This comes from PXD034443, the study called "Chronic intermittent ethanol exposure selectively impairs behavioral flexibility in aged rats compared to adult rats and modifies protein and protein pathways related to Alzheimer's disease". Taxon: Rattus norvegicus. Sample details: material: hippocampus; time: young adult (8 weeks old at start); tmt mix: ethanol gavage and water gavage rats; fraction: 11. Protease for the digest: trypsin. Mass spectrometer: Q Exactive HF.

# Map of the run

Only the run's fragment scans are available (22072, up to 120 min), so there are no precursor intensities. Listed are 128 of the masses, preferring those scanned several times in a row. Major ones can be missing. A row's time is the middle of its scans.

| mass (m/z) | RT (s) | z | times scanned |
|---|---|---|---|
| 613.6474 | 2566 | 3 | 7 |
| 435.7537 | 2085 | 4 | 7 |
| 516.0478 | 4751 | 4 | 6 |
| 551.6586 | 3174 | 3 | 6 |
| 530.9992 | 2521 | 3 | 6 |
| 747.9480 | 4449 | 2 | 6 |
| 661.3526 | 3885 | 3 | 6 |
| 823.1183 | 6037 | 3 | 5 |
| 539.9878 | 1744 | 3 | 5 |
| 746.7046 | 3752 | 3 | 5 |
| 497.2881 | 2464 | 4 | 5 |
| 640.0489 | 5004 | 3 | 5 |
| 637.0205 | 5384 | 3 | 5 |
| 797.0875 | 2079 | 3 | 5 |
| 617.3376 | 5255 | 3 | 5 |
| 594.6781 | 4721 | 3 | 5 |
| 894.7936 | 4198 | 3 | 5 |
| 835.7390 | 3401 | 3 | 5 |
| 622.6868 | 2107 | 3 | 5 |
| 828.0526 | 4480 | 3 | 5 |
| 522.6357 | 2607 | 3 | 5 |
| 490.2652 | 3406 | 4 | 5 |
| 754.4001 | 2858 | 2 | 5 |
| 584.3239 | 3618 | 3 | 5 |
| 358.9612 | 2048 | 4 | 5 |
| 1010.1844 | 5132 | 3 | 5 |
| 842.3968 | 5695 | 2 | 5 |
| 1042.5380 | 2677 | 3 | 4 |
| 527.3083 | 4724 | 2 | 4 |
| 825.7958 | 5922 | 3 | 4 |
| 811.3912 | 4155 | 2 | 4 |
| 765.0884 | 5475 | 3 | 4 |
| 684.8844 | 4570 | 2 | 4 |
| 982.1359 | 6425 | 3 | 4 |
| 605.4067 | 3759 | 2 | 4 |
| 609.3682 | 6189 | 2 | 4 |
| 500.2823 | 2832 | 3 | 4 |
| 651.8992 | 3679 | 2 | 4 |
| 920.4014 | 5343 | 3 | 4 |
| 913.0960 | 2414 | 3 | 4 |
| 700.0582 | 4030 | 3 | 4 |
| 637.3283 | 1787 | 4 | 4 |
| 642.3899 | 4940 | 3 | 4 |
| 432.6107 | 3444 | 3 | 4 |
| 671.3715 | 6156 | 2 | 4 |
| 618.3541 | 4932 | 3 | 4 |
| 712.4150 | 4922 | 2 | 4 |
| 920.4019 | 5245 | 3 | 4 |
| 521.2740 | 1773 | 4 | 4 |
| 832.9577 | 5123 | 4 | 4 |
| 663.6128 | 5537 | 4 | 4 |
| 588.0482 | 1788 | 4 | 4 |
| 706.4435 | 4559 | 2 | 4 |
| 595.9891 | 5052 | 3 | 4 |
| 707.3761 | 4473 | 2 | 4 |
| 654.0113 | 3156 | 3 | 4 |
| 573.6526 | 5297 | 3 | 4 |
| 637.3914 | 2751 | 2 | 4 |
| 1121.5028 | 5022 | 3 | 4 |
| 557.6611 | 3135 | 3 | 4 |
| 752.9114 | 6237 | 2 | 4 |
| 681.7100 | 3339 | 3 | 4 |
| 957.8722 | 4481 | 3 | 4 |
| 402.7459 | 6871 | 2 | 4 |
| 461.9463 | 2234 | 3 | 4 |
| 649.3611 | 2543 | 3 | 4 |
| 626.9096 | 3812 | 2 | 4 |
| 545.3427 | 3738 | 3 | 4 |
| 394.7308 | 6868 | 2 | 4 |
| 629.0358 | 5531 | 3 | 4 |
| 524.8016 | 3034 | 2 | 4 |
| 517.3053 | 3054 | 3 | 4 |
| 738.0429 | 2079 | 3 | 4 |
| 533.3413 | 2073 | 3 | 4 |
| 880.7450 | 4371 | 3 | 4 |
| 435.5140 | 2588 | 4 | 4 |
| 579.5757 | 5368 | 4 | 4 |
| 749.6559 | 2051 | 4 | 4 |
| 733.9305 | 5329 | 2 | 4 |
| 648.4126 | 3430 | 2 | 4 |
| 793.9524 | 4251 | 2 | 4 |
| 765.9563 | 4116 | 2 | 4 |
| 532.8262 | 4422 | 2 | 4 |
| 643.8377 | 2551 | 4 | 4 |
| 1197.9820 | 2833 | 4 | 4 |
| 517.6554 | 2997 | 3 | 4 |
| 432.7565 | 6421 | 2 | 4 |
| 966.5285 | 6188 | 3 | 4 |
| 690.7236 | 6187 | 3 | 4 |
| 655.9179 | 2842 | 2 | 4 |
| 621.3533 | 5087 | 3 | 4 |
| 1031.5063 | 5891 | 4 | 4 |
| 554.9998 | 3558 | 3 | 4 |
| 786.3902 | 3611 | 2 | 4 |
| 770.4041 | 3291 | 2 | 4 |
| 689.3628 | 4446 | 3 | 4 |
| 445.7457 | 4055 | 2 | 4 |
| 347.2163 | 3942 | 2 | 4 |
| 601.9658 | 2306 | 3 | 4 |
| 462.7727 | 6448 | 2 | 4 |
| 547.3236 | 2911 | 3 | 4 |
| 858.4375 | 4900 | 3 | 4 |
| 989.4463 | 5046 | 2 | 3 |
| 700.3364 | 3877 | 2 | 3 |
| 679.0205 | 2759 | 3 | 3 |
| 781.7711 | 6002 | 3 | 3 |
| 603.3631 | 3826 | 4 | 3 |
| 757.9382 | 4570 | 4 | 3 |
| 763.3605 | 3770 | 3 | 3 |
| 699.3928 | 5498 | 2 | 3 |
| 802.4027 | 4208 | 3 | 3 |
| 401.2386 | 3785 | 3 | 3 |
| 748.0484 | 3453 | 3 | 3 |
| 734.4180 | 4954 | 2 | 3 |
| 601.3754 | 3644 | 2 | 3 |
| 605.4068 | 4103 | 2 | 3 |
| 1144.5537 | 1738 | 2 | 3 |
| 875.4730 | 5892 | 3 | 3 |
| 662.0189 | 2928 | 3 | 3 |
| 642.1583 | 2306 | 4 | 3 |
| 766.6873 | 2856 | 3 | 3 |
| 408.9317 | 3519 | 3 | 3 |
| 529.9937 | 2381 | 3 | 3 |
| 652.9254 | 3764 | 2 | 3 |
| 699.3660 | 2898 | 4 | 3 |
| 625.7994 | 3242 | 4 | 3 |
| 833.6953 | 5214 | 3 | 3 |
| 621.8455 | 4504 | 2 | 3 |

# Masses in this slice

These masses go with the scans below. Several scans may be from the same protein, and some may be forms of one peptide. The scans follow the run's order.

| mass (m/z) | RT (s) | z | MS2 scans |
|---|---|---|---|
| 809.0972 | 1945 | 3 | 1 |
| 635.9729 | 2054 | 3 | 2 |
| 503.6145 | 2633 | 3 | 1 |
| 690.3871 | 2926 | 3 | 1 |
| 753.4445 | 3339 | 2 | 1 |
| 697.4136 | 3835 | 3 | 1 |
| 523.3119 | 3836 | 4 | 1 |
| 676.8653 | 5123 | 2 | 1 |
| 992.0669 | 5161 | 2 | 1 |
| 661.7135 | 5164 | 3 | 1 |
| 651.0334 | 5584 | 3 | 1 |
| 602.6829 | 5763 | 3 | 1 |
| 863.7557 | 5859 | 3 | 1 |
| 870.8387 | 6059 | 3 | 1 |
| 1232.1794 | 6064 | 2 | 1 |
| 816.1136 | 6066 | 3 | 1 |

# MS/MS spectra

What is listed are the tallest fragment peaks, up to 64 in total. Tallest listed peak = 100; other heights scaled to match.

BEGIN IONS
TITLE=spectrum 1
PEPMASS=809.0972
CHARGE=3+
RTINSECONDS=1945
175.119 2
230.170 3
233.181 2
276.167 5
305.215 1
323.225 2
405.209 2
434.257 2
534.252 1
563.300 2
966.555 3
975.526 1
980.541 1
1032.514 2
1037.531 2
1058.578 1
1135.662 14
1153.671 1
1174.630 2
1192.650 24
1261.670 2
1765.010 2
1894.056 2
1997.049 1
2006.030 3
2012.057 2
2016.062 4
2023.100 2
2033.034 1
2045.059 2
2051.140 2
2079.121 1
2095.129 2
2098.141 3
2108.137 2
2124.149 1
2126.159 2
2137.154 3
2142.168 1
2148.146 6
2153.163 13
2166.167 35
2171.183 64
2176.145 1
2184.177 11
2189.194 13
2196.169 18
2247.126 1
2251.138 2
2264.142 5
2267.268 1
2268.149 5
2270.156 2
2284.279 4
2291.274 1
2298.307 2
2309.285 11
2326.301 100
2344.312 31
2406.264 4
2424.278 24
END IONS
Fragment assignments: 175.12: y1 | 276.17: y2 | 405.21: y3 | 534.25: y4 | 966.56: y5 | 1192.65: y7 | 434.26: b1 | 563.30: b2 | 1174.63: y7-H2O | 1261.67: y8-H3PO4 | 1765.01: y10-H3PO4 | 1894.06: y11-H3PO4 | 1135.66: b5-H3PO4 | 305.22: tag ion
Putative peptide: [+304.2071]-EEAK[+304.2071]S[+79.9663]PEK[+304.2071]EETR
P(correct): 0.98

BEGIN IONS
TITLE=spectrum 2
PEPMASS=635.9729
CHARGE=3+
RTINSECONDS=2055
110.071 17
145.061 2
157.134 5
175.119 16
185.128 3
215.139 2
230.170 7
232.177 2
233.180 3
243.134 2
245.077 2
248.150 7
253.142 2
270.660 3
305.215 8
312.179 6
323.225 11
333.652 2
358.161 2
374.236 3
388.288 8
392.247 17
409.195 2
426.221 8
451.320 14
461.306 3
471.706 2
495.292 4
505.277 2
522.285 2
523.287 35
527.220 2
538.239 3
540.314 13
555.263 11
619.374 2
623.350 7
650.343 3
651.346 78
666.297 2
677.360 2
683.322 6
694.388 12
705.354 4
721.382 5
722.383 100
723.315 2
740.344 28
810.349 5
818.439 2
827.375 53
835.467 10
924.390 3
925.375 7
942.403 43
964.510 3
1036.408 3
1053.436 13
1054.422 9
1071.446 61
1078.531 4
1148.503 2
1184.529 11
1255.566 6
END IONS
Fragment assignments: 175.12: y1 | 312.18: y2 | 426.22: y3 | 555.26: y4 | 683.32: y5 | 740.34: y6 | 827.38: y7 | 942.40: y8 | 471.71: y8++ | 1071.45: y9 | 1184.53: y10 | 1255.57: y11 | 392.25: b1 | 523.29: b2 | 651.35: b3 | 722.38: b4 | 835.47: b5 | 964.51: b6 | 409.20: y3-NH3 | 538.24: y4-NH3 | 666.30: y5-NH3 | 333.65: y5-NH3++ | 723.32: y6-NH3 | 810.35: y7-NH3 | 924.39: y8-H2O | 925.38: y8-NH3 | 1053.44: y9-H2O | 1054.42: y9-NH3 | 527.22: y9-H2O++ | 505.28: b2-H2O | 705.35: b4-NH3 | 818.44: b5-NH3 | 495.29: a2 | 623.35: a3 | 694.39: a4 | 145.06: int(SG) | 157.13: int(AI-CO) | 185.13: int(AI) | 215.14: int(IE-CO) | 243.13: int(IE) | 245.08: int(ED) | 358.16: int(IED) | 110.07: immonium H | 305.22: tag ion
Putative peptide: [+304.2071]-SMQAIEDSGQENHR
P(correct): 0.99

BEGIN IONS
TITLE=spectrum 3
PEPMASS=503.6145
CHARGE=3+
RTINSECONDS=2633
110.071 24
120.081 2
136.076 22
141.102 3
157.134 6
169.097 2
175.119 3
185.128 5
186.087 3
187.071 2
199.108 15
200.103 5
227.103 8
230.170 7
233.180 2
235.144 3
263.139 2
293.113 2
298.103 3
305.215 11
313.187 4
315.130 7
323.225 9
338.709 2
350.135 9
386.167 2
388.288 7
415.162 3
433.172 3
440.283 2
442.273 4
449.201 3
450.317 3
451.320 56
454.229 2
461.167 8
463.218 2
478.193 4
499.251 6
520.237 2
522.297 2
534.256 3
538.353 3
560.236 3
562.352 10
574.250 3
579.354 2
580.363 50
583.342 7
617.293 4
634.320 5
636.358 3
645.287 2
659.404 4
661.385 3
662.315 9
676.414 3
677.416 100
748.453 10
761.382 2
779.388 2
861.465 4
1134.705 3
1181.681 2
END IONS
Fragment assignments: 451.32: y1 | 580.36: y2 | 677.42: y3 | 748.45: y4 | 185.13: b2 | 313.19: b3 | 499.25: b5 | 662.32: b6 | 761.38: b7 | 562.35: y2-H2O | 659.40: y3-H2O | 645.29: b6-NH3 | 157.13: a2 | 634.32: a6 | 141.10: int(AP-CO) | 169.10: int(AP) | 186.09: int(QG) | 187.07: int(GE) | 199.11: int(PE-CO) | 200.10: int(AQ) | 227.10: int(PE) | 235.14: int(YV-CO) | 263.14: int(YV) | 293.11: int(EY) | 315.13: int(QGE) | 350.14: int(GEY) | 386.17: int(AQGE) | 449.20: int(GEYV) | 463.22: int(EYVA) | 478.19: int(QGEY) | 136.08: immonium Y | 305.22: tag ion
Putative peptide: LAQGEYVAPEK[+304.2071]
P(correct): 0.99

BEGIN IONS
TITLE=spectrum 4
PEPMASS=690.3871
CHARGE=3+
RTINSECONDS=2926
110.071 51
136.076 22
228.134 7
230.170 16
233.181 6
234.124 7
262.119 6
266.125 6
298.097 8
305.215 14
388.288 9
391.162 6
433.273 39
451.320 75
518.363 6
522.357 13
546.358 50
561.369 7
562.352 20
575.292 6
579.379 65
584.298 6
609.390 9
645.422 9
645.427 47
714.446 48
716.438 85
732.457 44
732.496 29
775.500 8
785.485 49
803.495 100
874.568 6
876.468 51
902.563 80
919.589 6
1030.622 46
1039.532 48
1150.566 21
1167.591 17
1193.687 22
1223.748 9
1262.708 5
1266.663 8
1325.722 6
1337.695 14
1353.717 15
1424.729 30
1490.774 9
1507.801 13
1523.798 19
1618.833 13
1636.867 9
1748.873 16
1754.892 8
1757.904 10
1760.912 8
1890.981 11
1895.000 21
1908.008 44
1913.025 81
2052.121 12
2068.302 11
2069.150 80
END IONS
Fragment assignments: 451.32: y1 | 579.38: y2 | 716.44: y3 | 876.47: y4 | 1039.53: y5 | 1167.59: y6 | 584.30: y6++ | 1266.66: y7 | 1337.70: y8 | 1424.73: y9 | 1523.80: y10 | 1636.87: y11 | 433.27: b1 | 546.36: b2 | 645.43: b3 | 732.46: b4 | 803.50: b5 | 902.56: b6 | 1030.62: b7 | 1193.69: b8 | 1353.72: b9 | 1490.77: b10 | 1618.83: b11 | 561.37: y2-H2O | 562.35: y2-NH3 | 1150.57: y6-NH3 | 714.45: b4-H2O | 785.49: b5-H2O | 518.36: a2 | 775.50: a5 | 874.57: a6 | 1325.72: a9 | 2069.15: prec | 228.13: int(VQ) | 266.13: int(HQ) | 298.10: int(C[+57.0215]H) | 110.07: immonium H | 136.08: immonium Y | 305.22: tag ion
Putative peptide: [+304.2071]-QIVSAVQYC[+57.0215]HQK[+304.2071]
P(correct): 0.99

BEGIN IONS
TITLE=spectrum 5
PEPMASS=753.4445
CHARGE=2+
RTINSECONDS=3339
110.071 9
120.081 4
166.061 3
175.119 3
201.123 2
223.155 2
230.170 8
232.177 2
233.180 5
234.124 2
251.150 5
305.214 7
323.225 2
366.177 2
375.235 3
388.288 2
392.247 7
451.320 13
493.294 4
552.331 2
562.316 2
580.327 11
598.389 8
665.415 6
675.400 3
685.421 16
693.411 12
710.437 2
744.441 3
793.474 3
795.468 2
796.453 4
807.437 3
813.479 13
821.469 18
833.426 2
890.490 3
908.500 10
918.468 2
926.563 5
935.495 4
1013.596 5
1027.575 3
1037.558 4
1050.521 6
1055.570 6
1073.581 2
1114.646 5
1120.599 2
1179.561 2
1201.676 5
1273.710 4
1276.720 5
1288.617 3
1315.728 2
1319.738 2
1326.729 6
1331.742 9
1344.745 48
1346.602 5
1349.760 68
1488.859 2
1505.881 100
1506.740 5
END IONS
Fragment assignments: 451.32: y1 | 598.39: y2 | 685.42: y3 | 813.48: y4 | 926.56: y5 | 1013.60: y6 | 1114.65: y7 | 392.25: b1 | 493.29: b2 | 580.33: b3 | 693.41: b4 | 821.47: b5 | 908.50: b6 | 1055.57: b7 | 795.47: y4-H2O | 796.45: y4-NH3 | 562.32: b3-H2O | 675.40: b4-H2O | 890.49: b6-H2O | 1037.56: b7-H2O | 552.33: a3 | 665.42: a4 | 793.47: a5 | 1027.58: a7 | 744.44: prec-H2O++ | 1505.88: prec | 120.08: immonium F | 305.21: tag ion
Putative peptide: [+304.2071]-STSIQSFK[+304.2071]
P(correct): 0.99

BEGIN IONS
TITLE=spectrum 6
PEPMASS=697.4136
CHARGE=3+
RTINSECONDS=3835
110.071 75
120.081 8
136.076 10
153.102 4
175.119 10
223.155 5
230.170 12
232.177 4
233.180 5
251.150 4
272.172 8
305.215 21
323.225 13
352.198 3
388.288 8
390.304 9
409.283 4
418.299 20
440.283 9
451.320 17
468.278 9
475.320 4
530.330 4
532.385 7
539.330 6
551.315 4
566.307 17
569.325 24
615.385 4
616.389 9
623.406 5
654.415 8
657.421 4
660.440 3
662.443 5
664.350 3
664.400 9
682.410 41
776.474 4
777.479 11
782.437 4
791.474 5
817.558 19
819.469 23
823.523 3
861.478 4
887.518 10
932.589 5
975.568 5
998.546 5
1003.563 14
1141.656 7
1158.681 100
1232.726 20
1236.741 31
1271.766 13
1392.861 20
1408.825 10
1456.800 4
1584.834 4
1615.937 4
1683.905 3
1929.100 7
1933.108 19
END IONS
Fragment assignments: 175.12: y1 | 272.17: y2 | 817.56: y4 | 409.28: y4++ | 932.59: y5 | 1158.68: y7 | 1271.77: y8 | 1408.83: y9 | 468.28: b1 | 569.33: b2 | 682.41: b3 | 819.47: b4 | 1141.66: y7-NH3 | 551.32: b2-H2O | 664.40: b3-H2O | 440.28: a1 | 654.42: a3 | 791.47: a4 | 223.16: int(IH-CO) | 251.15: int(IH) | 352.20: int(TIH) | 887.52: int(PEDLK[+304.2071]) | 110.07: immonium H | 136.08: immonium Y | 305.22: tag ion
Putative peptide: [+304.2071]-YTIHIPEDLK[+304.2071]PR
P(correct): 0.99

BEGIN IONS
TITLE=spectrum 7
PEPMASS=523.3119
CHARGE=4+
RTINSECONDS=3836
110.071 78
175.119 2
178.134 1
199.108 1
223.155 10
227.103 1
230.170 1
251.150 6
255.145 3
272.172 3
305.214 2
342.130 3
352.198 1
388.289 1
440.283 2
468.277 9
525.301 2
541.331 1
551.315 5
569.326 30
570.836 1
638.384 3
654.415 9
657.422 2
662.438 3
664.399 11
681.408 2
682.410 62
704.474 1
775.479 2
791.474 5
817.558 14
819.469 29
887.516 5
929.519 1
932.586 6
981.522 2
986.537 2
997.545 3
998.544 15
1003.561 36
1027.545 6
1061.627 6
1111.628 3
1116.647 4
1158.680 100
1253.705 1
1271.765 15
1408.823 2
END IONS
Same neutral mass as scan 6, at another charge and at about the same time. The peaks in common include that scan's b4, y1, y2, y4, y5, y7, y8 and y9.
Fragment assignments: 175.12: y1 | 272.17: y2 | 704.47: y3 | 817.56: y4 | 932.59: y5 | 1061.63: y6 | 1158.68: y7 | 1271.77: y8 | 1408.82: y9 | 468.28: b1 | 569.33: b2 | 682.41: b3 | 819.47: b4 | 255.15: y2-NH3 | 570.84: y7-H2O++ | 551.32: b2-H2O | 664.40: b3-H2O | 440.28: a1 | 541.33: a2 | 654.42: a3 | 791.47: a4 | 199.11: int(PE-CO) | 223.16: int(IH-CO) | 227.10: int(PE) | 251.15: int(IH) | 342.13: int(PED) | 352.20: int(TIH) | 887.52: int(PEDLK[+304.2071]) | 110.07: immonium H | 305.21: tag ion
Putative peptide: [+304.2071]-YTIHIPEDLK[+304.2071]PR
P(correct): 0.99

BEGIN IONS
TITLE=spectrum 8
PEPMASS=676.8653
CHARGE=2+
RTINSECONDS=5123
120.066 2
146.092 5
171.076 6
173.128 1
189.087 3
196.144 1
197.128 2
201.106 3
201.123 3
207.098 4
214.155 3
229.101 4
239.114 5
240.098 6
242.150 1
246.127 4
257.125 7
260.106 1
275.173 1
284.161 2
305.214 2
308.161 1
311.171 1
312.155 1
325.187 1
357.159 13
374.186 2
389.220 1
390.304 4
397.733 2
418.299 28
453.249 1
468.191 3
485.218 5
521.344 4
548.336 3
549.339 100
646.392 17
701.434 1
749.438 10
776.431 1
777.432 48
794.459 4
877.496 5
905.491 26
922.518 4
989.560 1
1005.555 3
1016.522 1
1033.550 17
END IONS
Fragment assignments: 120.07: y1 | 207.10: y2 | 418.30: b1 | 549.34: b2 | 646.39: b3 | 777.43: b4 | 905.49: b5 | 1033.55: b6 | 189.09: y2-H2O | 1016.52: b6-NH3 | 390.30: a1 | 521.34: a2 | 749.44: a4 | 877.50: a5 | 1005.56: a6 | 173.13: int(IS-CO) | 201.11: int(MP-CO) | 201.12: int(IS) | 214.16: int(QI-CO) | 229.10: int(MP) | 242.15: int(QI) | 257.13: int(QQ) | 260.11: int(MQ) | 357.16: int(PMQ) | 485.22: int(PMQQ) | 305.21: tag ion
Putative peptide: [+304.2071]-LMPMQQIST
P(correct): 0.99

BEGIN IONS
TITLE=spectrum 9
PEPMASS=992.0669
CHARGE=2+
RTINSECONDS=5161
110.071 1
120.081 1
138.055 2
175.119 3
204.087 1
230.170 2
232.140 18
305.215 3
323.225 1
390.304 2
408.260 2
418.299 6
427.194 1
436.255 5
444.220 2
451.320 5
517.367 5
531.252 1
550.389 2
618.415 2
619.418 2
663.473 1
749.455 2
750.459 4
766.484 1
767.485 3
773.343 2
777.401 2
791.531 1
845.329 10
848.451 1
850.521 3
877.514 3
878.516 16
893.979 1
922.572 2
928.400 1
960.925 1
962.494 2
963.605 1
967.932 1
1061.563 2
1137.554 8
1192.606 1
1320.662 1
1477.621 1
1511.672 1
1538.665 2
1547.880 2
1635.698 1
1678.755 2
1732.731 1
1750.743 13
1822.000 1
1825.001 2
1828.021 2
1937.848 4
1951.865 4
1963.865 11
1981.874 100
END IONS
Fragment assignments: 451.32: y1 | 550.39: y2 | 663.47: y3 | 791.53: y4 | 922.57: y5 | 1547.88: y11 | 436.26: b1 | 848.45: b5 | 962.49: b6 | 1061.56: b7 | 1192.61: b8 | 1320.66: b9 | 408.26: a1 | 305.22: tag ion
Putative peptide: [+304.2071]-MPESVNVMQIVK[+304.2071]
P(correct): 0.90

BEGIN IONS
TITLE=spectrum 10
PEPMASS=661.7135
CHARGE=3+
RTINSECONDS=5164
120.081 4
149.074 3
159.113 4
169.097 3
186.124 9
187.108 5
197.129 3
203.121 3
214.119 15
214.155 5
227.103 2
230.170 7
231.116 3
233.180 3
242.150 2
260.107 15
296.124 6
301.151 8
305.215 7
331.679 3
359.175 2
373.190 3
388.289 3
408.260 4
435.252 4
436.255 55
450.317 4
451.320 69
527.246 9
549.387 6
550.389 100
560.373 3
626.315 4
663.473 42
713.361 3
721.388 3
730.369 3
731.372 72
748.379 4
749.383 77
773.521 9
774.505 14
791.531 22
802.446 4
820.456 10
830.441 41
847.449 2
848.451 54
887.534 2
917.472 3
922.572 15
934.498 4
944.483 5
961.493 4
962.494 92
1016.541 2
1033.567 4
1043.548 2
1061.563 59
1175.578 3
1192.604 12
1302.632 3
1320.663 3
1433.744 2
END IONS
Same neutral mass as scan 9, at another charge and at about the same time. Shared peaks include that scan's b7, b8, b9, y1, y2, y3, y4 and y5.
Fragment assignments: 451.32: y1 | 550.39: y2 | 663.47: y3 | 791.53: y4 | 922.57: y5 | 436.26: b1 | 749.38: b4 | 848.45: b5 | 962.49: b6 | 1061.56: b7 | 1192.60: b8 | 1320.66: b9 | 1433.74: b10 | 773.52: y4-H2O | 774.51: y4-NH3 | 731.37: b4-H2O | 830.44: b5-H2O | 944.48: b6-H2O | 1043.55: b7-H2O | 1175.58: b8-NH3 | 408.26: a1 | 721.39: a4 | 820.46: a5 | 934.50: a6 | 1033.57: a7 | 159.11: int(SV-CO) | 169.10: int(SV-H2O) | 186.12: int(VN-CO) | 187.11: int(SV) | 203.12: int(VM-CO) | 214.12: int(VN) | 214.16: int(QI-CO) | 227.10: int(PE) | 231.12: int(VM) | 242.15: int(QI) | 260.11: int(MQ) | 301.15: int(SVN) | 359.18: int(VMQ) | 373.19: int(MQI) | 527.25: int(PESVN) | 626.32: int(PESVNV) | 305.22: tag ion
Putative peptide: [+304.2071]-MPESVNVMQIVK[+304.2071]
P(correct): 0.99

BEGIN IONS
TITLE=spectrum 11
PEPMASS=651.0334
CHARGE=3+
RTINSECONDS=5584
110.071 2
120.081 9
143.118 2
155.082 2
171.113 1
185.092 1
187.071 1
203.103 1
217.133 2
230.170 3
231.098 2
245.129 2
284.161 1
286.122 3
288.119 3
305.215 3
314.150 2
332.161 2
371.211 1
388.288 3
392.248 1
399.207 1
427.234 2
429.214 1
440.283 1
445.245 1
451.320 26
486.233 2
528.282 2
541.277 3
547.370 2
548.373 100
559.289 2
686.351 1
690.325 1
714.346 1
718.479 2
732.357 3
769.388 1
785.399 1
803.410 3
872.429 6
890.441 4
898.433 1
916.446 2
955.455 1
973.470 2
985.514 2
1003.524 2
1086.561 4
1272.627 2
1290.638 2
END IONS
Fragment assignments: 451.32: y1 | 548.37: y2 | 718.48: y4 | 171.11: b2 | 559.29: b6 | 803.41: b8 | 890.44: b9 | 1003.52: b10 | 1290.64: b13 | 541.28: b6-H2O | 785.40: b8-H2O | 872.43: b9-H2O | 985.51: b10-H2O | 1086.56: b11-H2O | 1272.63: b13-H2O | 143.12: a2 | 155.08: int(GP) | 185.09: int(PS) | 187.07: int(EG) | 203.10: int(TE-CO) | 217.13: int(PF-CO) | 231.10: int(TE) | 245.13: int(PF) | 288.12: int(TEG) | 314.15: int(SPF-H2O) | 332.16: int(SPF) | 429.21: int(PSPF) | 445.25: int(PFSL) | 120.08: immonium F | 305.22: tag ion
Putative peptide: IGFGPSPFSLTEGLPK[+304.2071]
P(correct): 0.99

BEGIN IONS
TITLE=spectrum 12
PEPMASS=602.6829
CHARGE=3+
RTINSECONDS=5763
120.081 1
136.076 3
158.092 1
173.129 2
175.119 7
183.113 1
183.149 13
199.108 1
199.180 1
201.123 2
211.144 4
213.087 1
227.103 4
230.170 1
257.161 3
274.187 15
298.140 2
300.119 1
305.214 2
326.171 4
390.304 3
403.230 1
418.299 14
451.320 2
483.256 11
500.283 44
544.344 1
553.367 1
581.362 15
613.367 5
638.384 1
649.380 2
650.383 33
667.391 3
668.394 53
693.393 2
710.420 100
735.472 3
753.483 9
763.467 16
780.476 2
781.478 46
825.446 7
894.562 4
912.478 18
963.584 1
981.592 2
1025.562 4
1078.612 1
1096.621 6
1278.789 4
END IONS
Fragment assignments: 175.12: y1 | 274.19: y2 | 403.23: y3 | 500.28: y4 | 613.37: y5 | 710.42: y6 | 825.45: y7 | 912.48: y8 | 1025.56: y9 | 418.30: b1 | 581.36: b2 | 668.39: b3 | 781.48: b4 | 894.56: b5 | 981.59: b6 | 1096.62: b7 | 158.09: y1-NH3 | 257.16: y2-NH3 | 483.26: y4-NH3 | 693.39: y6-NH3 | 650.38: b3-H2O | 763.47: b4-H2O | 963.58: b6-H2O | 1078.61: b7-H2O | 390.30: a1 | 553.37: a2 | 753.48: a4 | 173.13: int(SL-CO) | 183.11: int(SL-H2O) | 183.15: int(PI-CO) | 199.11: int(PE-CO) | 201.12: int(SL) | 211.14: int(PI) | 213.09: int(DP) | 227.10: int(PE) | 300.12: int(SDP) | 326.17: int(DPI) | 136.08: immonium Y | 305.21: tag ion
Putative peptide: [+304.2071]-LYSLLSDPIPEVR
P(correct): 0.99

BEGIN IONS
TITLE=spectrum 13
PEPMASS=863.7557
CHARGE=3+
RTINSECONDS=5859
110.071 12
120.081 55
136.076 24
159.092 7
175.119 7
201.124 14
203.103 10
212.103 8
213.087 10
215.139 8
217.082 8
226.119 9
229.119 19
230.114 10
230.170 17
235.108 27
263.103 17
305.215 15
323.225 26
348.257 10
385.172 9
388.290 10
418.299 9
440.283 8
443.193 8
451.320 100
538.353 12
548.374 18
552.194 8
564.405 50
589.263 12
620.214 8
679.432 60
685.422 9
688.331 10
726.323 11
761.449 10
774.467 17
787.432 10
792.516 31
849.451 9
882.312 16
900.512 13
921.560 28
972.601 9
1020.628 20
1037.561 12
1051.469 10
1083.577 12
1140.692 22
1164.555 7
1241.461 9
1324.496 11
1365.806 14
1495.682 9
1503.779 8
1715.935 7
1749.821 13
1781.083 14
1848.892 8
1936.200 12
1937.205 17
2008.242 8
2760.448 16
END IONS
Fragment assignments: 451.32: y1 | 564.41: y2 | 679.43: y3 | 792.52: y4 | 921.56: y5 | 1020.63: y6 | 263.10: b2 | 552.19: b5 | 882.31: b8 | 1241.46: b11 | 1324.50: b12-H2O | 235.11: a2 | 201.12: int(VE-CO) | 212.10: int(TQ-H2O) | 213.09: int(DP) | 229.12: int(VE) | 230.11: int(TQ) | 589.26: int(PDFTQ) | 688.33: int(PDFTQV) | 120.08: immonium F | 305.22: tag ion
Putative peptide: DFSDSSQDPDFTQVVELDLK[+304.2071]
P(correct): 0.99

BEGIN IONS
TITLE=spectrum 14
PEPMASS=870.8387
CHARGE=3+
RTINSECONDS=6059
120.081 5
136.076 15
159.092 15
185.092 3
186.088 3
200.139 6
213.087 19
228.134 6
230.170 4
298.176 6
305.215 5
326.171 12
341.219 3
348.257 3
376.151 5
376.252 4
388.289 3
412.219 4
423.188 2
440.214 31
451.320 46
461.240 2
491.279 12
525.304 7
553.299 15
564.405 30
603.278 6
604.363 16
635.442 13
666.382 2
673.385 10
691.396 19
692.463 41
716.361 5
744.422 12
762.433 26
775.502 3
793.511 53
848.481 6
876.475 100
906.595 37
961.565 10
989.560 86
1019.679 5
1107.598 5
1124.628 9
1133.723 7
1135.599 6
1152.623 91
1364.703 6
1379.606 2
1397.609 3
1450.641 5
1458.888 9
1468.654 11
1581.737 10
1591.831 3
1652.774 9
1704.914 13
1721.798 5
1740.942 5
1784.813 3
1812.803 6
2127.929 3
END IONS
Fragment assignments: 451.32: y1 | 564.41: y2 | 635.44: y3 | 692.46: y4 | 793.51: y5 | 906.60: y6 | 1019.68: y7 | 1133.72: y8 | 1458.89: y11 | 376.25: b1 | 491.28: b2 | 604.36: b3 | 691.40: b4 | 762.43: b5 | 876.48: b6 | 989.56: b7 | 1152.62: b8 | 1364.70: b10 | 1591.83: b12 | 1704.91: b13 | 775.50: y5-H2O | 673.39: b4-H2O | 744.42: b5-H2O | 1135.60: b8-NH3 | 348.26: a1 | 848.48: a6 | 961.57: a7 | 1124.63: a8 | 185.09: int(PD-CO) | 186.09: int(AN) | 200.14: int(NI-CO) | 213.09: int(PD) | 228.13: int(NI) | 326.17: int(PDI) | 341.22: int(INI) | 376.15: int(YPD) | 440.21: int(PDIN) | 553.30: int(PDINI) | 666.38: int(PDINII) | 136.08: immonium Y | 305.22: tag ion
Putative peptide: [+304.2071]-ADISANIYPDINIITGALK[+304.2071]
P(correct): 0.99

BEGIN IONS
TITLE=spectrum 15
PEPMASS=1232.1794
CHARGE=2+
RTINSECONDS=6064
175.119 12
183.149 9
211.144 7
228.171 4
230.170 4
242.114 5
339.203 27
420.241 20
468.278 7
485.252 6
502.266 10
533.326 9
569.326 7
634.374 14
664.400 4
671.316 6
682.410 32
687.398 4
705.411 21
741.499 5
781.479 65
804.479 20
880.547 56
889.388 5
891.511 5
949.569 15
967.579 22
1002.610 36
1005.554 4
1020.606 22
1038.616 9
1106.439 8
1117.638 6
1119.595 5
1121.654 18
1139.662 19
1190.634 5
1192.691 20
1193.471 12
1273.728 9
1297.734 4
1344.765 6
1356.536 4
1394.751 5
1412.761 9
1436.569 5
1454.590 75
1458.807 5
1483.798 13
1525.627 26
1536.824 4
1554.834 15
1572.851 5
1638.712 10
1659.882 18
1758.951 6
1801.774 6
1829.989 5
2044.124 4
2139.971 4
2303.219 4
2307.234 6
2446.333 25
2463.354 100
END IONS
Fragment assignments: 175.12: y1 | 741.50: y7 | 1002.61: y9 | 1117.64: y10 | 1273.73: y12 | 1344.77: y13 | 1458.81: y14 | 1572.85: y15 | 1659.88: y16 | 1758.95: y17 | 1829.99: y18 | 2044.12: y20 | 420.24: b1 | 533.33: b2 | 634.37: b3 | 705.41: b4 | 804.48: b5 | 891.51: b6 | 1005.55: b7 | 1119.60: b8 | 1190.63: b9 | 1554.83: y15-H2O | 687.40: b4-H2O | 2463.35: prec
Putative peptide: [+304.2071]-DLTAVSNNAGVDNFGLGLLLR
P(correct): 0.99

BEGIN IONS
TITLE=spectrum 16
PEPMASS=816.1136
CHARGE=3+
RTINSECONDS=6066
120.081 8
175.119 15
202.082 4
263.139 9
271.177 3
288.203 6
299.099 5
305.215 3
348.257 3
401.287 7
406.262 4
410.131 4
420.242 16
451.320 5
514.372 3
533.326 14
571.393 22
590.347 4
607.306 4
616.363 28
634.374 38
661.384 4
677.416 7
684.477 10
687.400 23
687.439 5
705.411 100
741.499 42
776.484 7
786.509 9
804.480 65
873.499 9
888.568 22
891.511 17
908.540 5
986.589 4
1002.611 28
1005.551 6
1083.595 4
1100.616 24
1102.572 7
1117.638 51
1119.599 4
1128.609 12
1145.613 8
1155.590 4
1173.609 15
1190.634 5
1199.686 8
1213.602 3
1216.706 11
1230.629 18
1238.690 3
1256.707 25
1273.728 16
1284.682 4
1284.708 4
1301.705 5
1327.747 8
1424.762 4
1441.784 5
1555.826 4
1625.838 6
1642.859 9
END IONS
Fragment assignments: 175.12: y1 | 288.20: y2 | 401.29: y3 | 514.37: y4 | 571.39: y5 | 684.48: y6 | 741.50: y7 | 888.57: y8 | 1002.61: y9 | 1117.64: y10 | 1216.71: y11 | 1273.73: y12 | 1441.78: y14 | 1555.83: y15 | 1642.86: y16 | 420.24: b1 | 533.33: b2 | 634.37: b3 | 705.41: b4 | 804.48: b5 | 891.51: b6 | 1005.55: b7 | 1102.57: b8 | 1173.61: b9 | 1230.63: b10 | 271.18: y2-NH3 | 1100.62: y10-NH3 | 1199.69: y11-NH3 | 1256.71: y12-NH3 | 1327.75: y13-NH3 | 1424.76: y14-NH3 | 1625.84: y16-NH3 | 616.36: b3-H2O | 687.40: b4-H2O | 873.50: b6-H2O | 1155.59: b9-H2O | 1213.60: b10-NH3 | 677.42: a4 | 776.48: a5 | 1145.61: a9 | 202.08: int(SN) | 299.10: int(SNN[-17.0265]) | 120.08: immonium F | 305.22: tag ion
Putative peptide: [+304.2071]-DLTAVSNN[-17.0265]AGVDNFGLGLLLR
P(correct): 0.40

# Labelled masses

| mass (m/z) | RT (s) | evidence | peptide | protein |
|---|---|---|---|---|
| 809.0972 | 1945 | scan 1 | [+304.2071]-EEAK[+304.2071]S[+79.9663]PEK[+304.2071]EETR | Nefh |
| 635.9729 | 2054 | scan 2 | [+304.2071]-SMQAIEDSGQENHR | Acsl6 |
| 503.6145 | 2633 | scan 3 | LAQGEYVAPEK[+304.2071] | Acsl6 |
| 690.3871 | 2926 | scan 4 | [+304.2071]-QIVSAVQYC[+57.0215]HQK[+304.2071] | Mark1 (or a close relative) |
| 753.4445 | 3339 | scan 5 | [+304.2071]-STSIQSFK[+304.2071] | Pls3 |
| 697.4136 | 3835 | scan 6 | [+304.2071]-YTIHIPEDLK[+304.2071]PR | a variant or close relative of Aco1 |
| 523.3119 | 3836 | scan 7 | [+304.2071]-YTIHIPEDLK[+304.2071]PR | a variant or close relative of Aco1 |
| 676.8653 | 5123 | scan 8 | [+304.2071]-LMPMQQIST | Oxct1 |
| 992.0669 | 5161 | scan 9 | [+304.2071]-MPESVNVMQIVK[+304.2071] | Rptor |
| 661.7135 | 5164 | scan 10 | [+304.2071]-MPESVNVMQIVK[+304.2071] | Rptor |
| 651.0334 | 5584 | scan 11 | IGFGPSPFSLTEGLPK[+304.2071] | Nefh |
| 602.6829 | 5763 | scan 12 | [+304.2071]-LYSLLSDPIPEVR | Rptor |
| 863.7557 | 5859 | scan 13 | DFSDSSQDPDFTQVVELDLK[+304.2071] | Aco1 |
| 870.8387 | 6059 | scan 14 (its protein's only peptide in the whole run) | [+304.2071]-ADISANIYPDINIITGALK[+304.2071] | Chn2 (rests on one peptide) |
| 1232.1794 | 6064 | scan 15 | [+304.2071]-DLTAVSNNAGVDNFGLGLLLR | Oxct1 |
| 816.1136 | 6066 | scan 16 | [+304.2071]-DLTAVSNN[-17.0265]AGVDNFGLGLLLR (only a guess) | Oxct1, if the peptide is right |

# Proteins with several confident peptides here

- Scans 1 and 11: 2 peptides of Neurofilament heavy polypeptide (Nefh, P16884). These scans cover residues 409-424 and 856-867 of its 1072 residues.
- Scans 2 and 3: 2 peptides of Long-chain-fatty-acid--CoA ligase 6 (Acsl6, P33124). These scans cover residues 247-260 and 562-572 of its 697 residues.
- Scans 6, 7 and 13: 2 peptides of Cytoplasmic aconitate hydratase (Aco1, Q63270) or of its close relatives.
- Scans 8 and 15: 2 peptides of Succinyl-CoA:3-ketoacid coenzyme A transferase 1, mitochondrial (Oxct1, B2GV06). These scans cover residues 84-104 and 512-520 of its 520 residues. Scan 16 may belong here too.
- Scans 9, 10 and 12: 2 peptides of Regulatory associated protein of MTOR, complex 1 (Rptor, D3ZDU2). These scans cover residues 622-634 and 1261-1272 of its 1353 residues.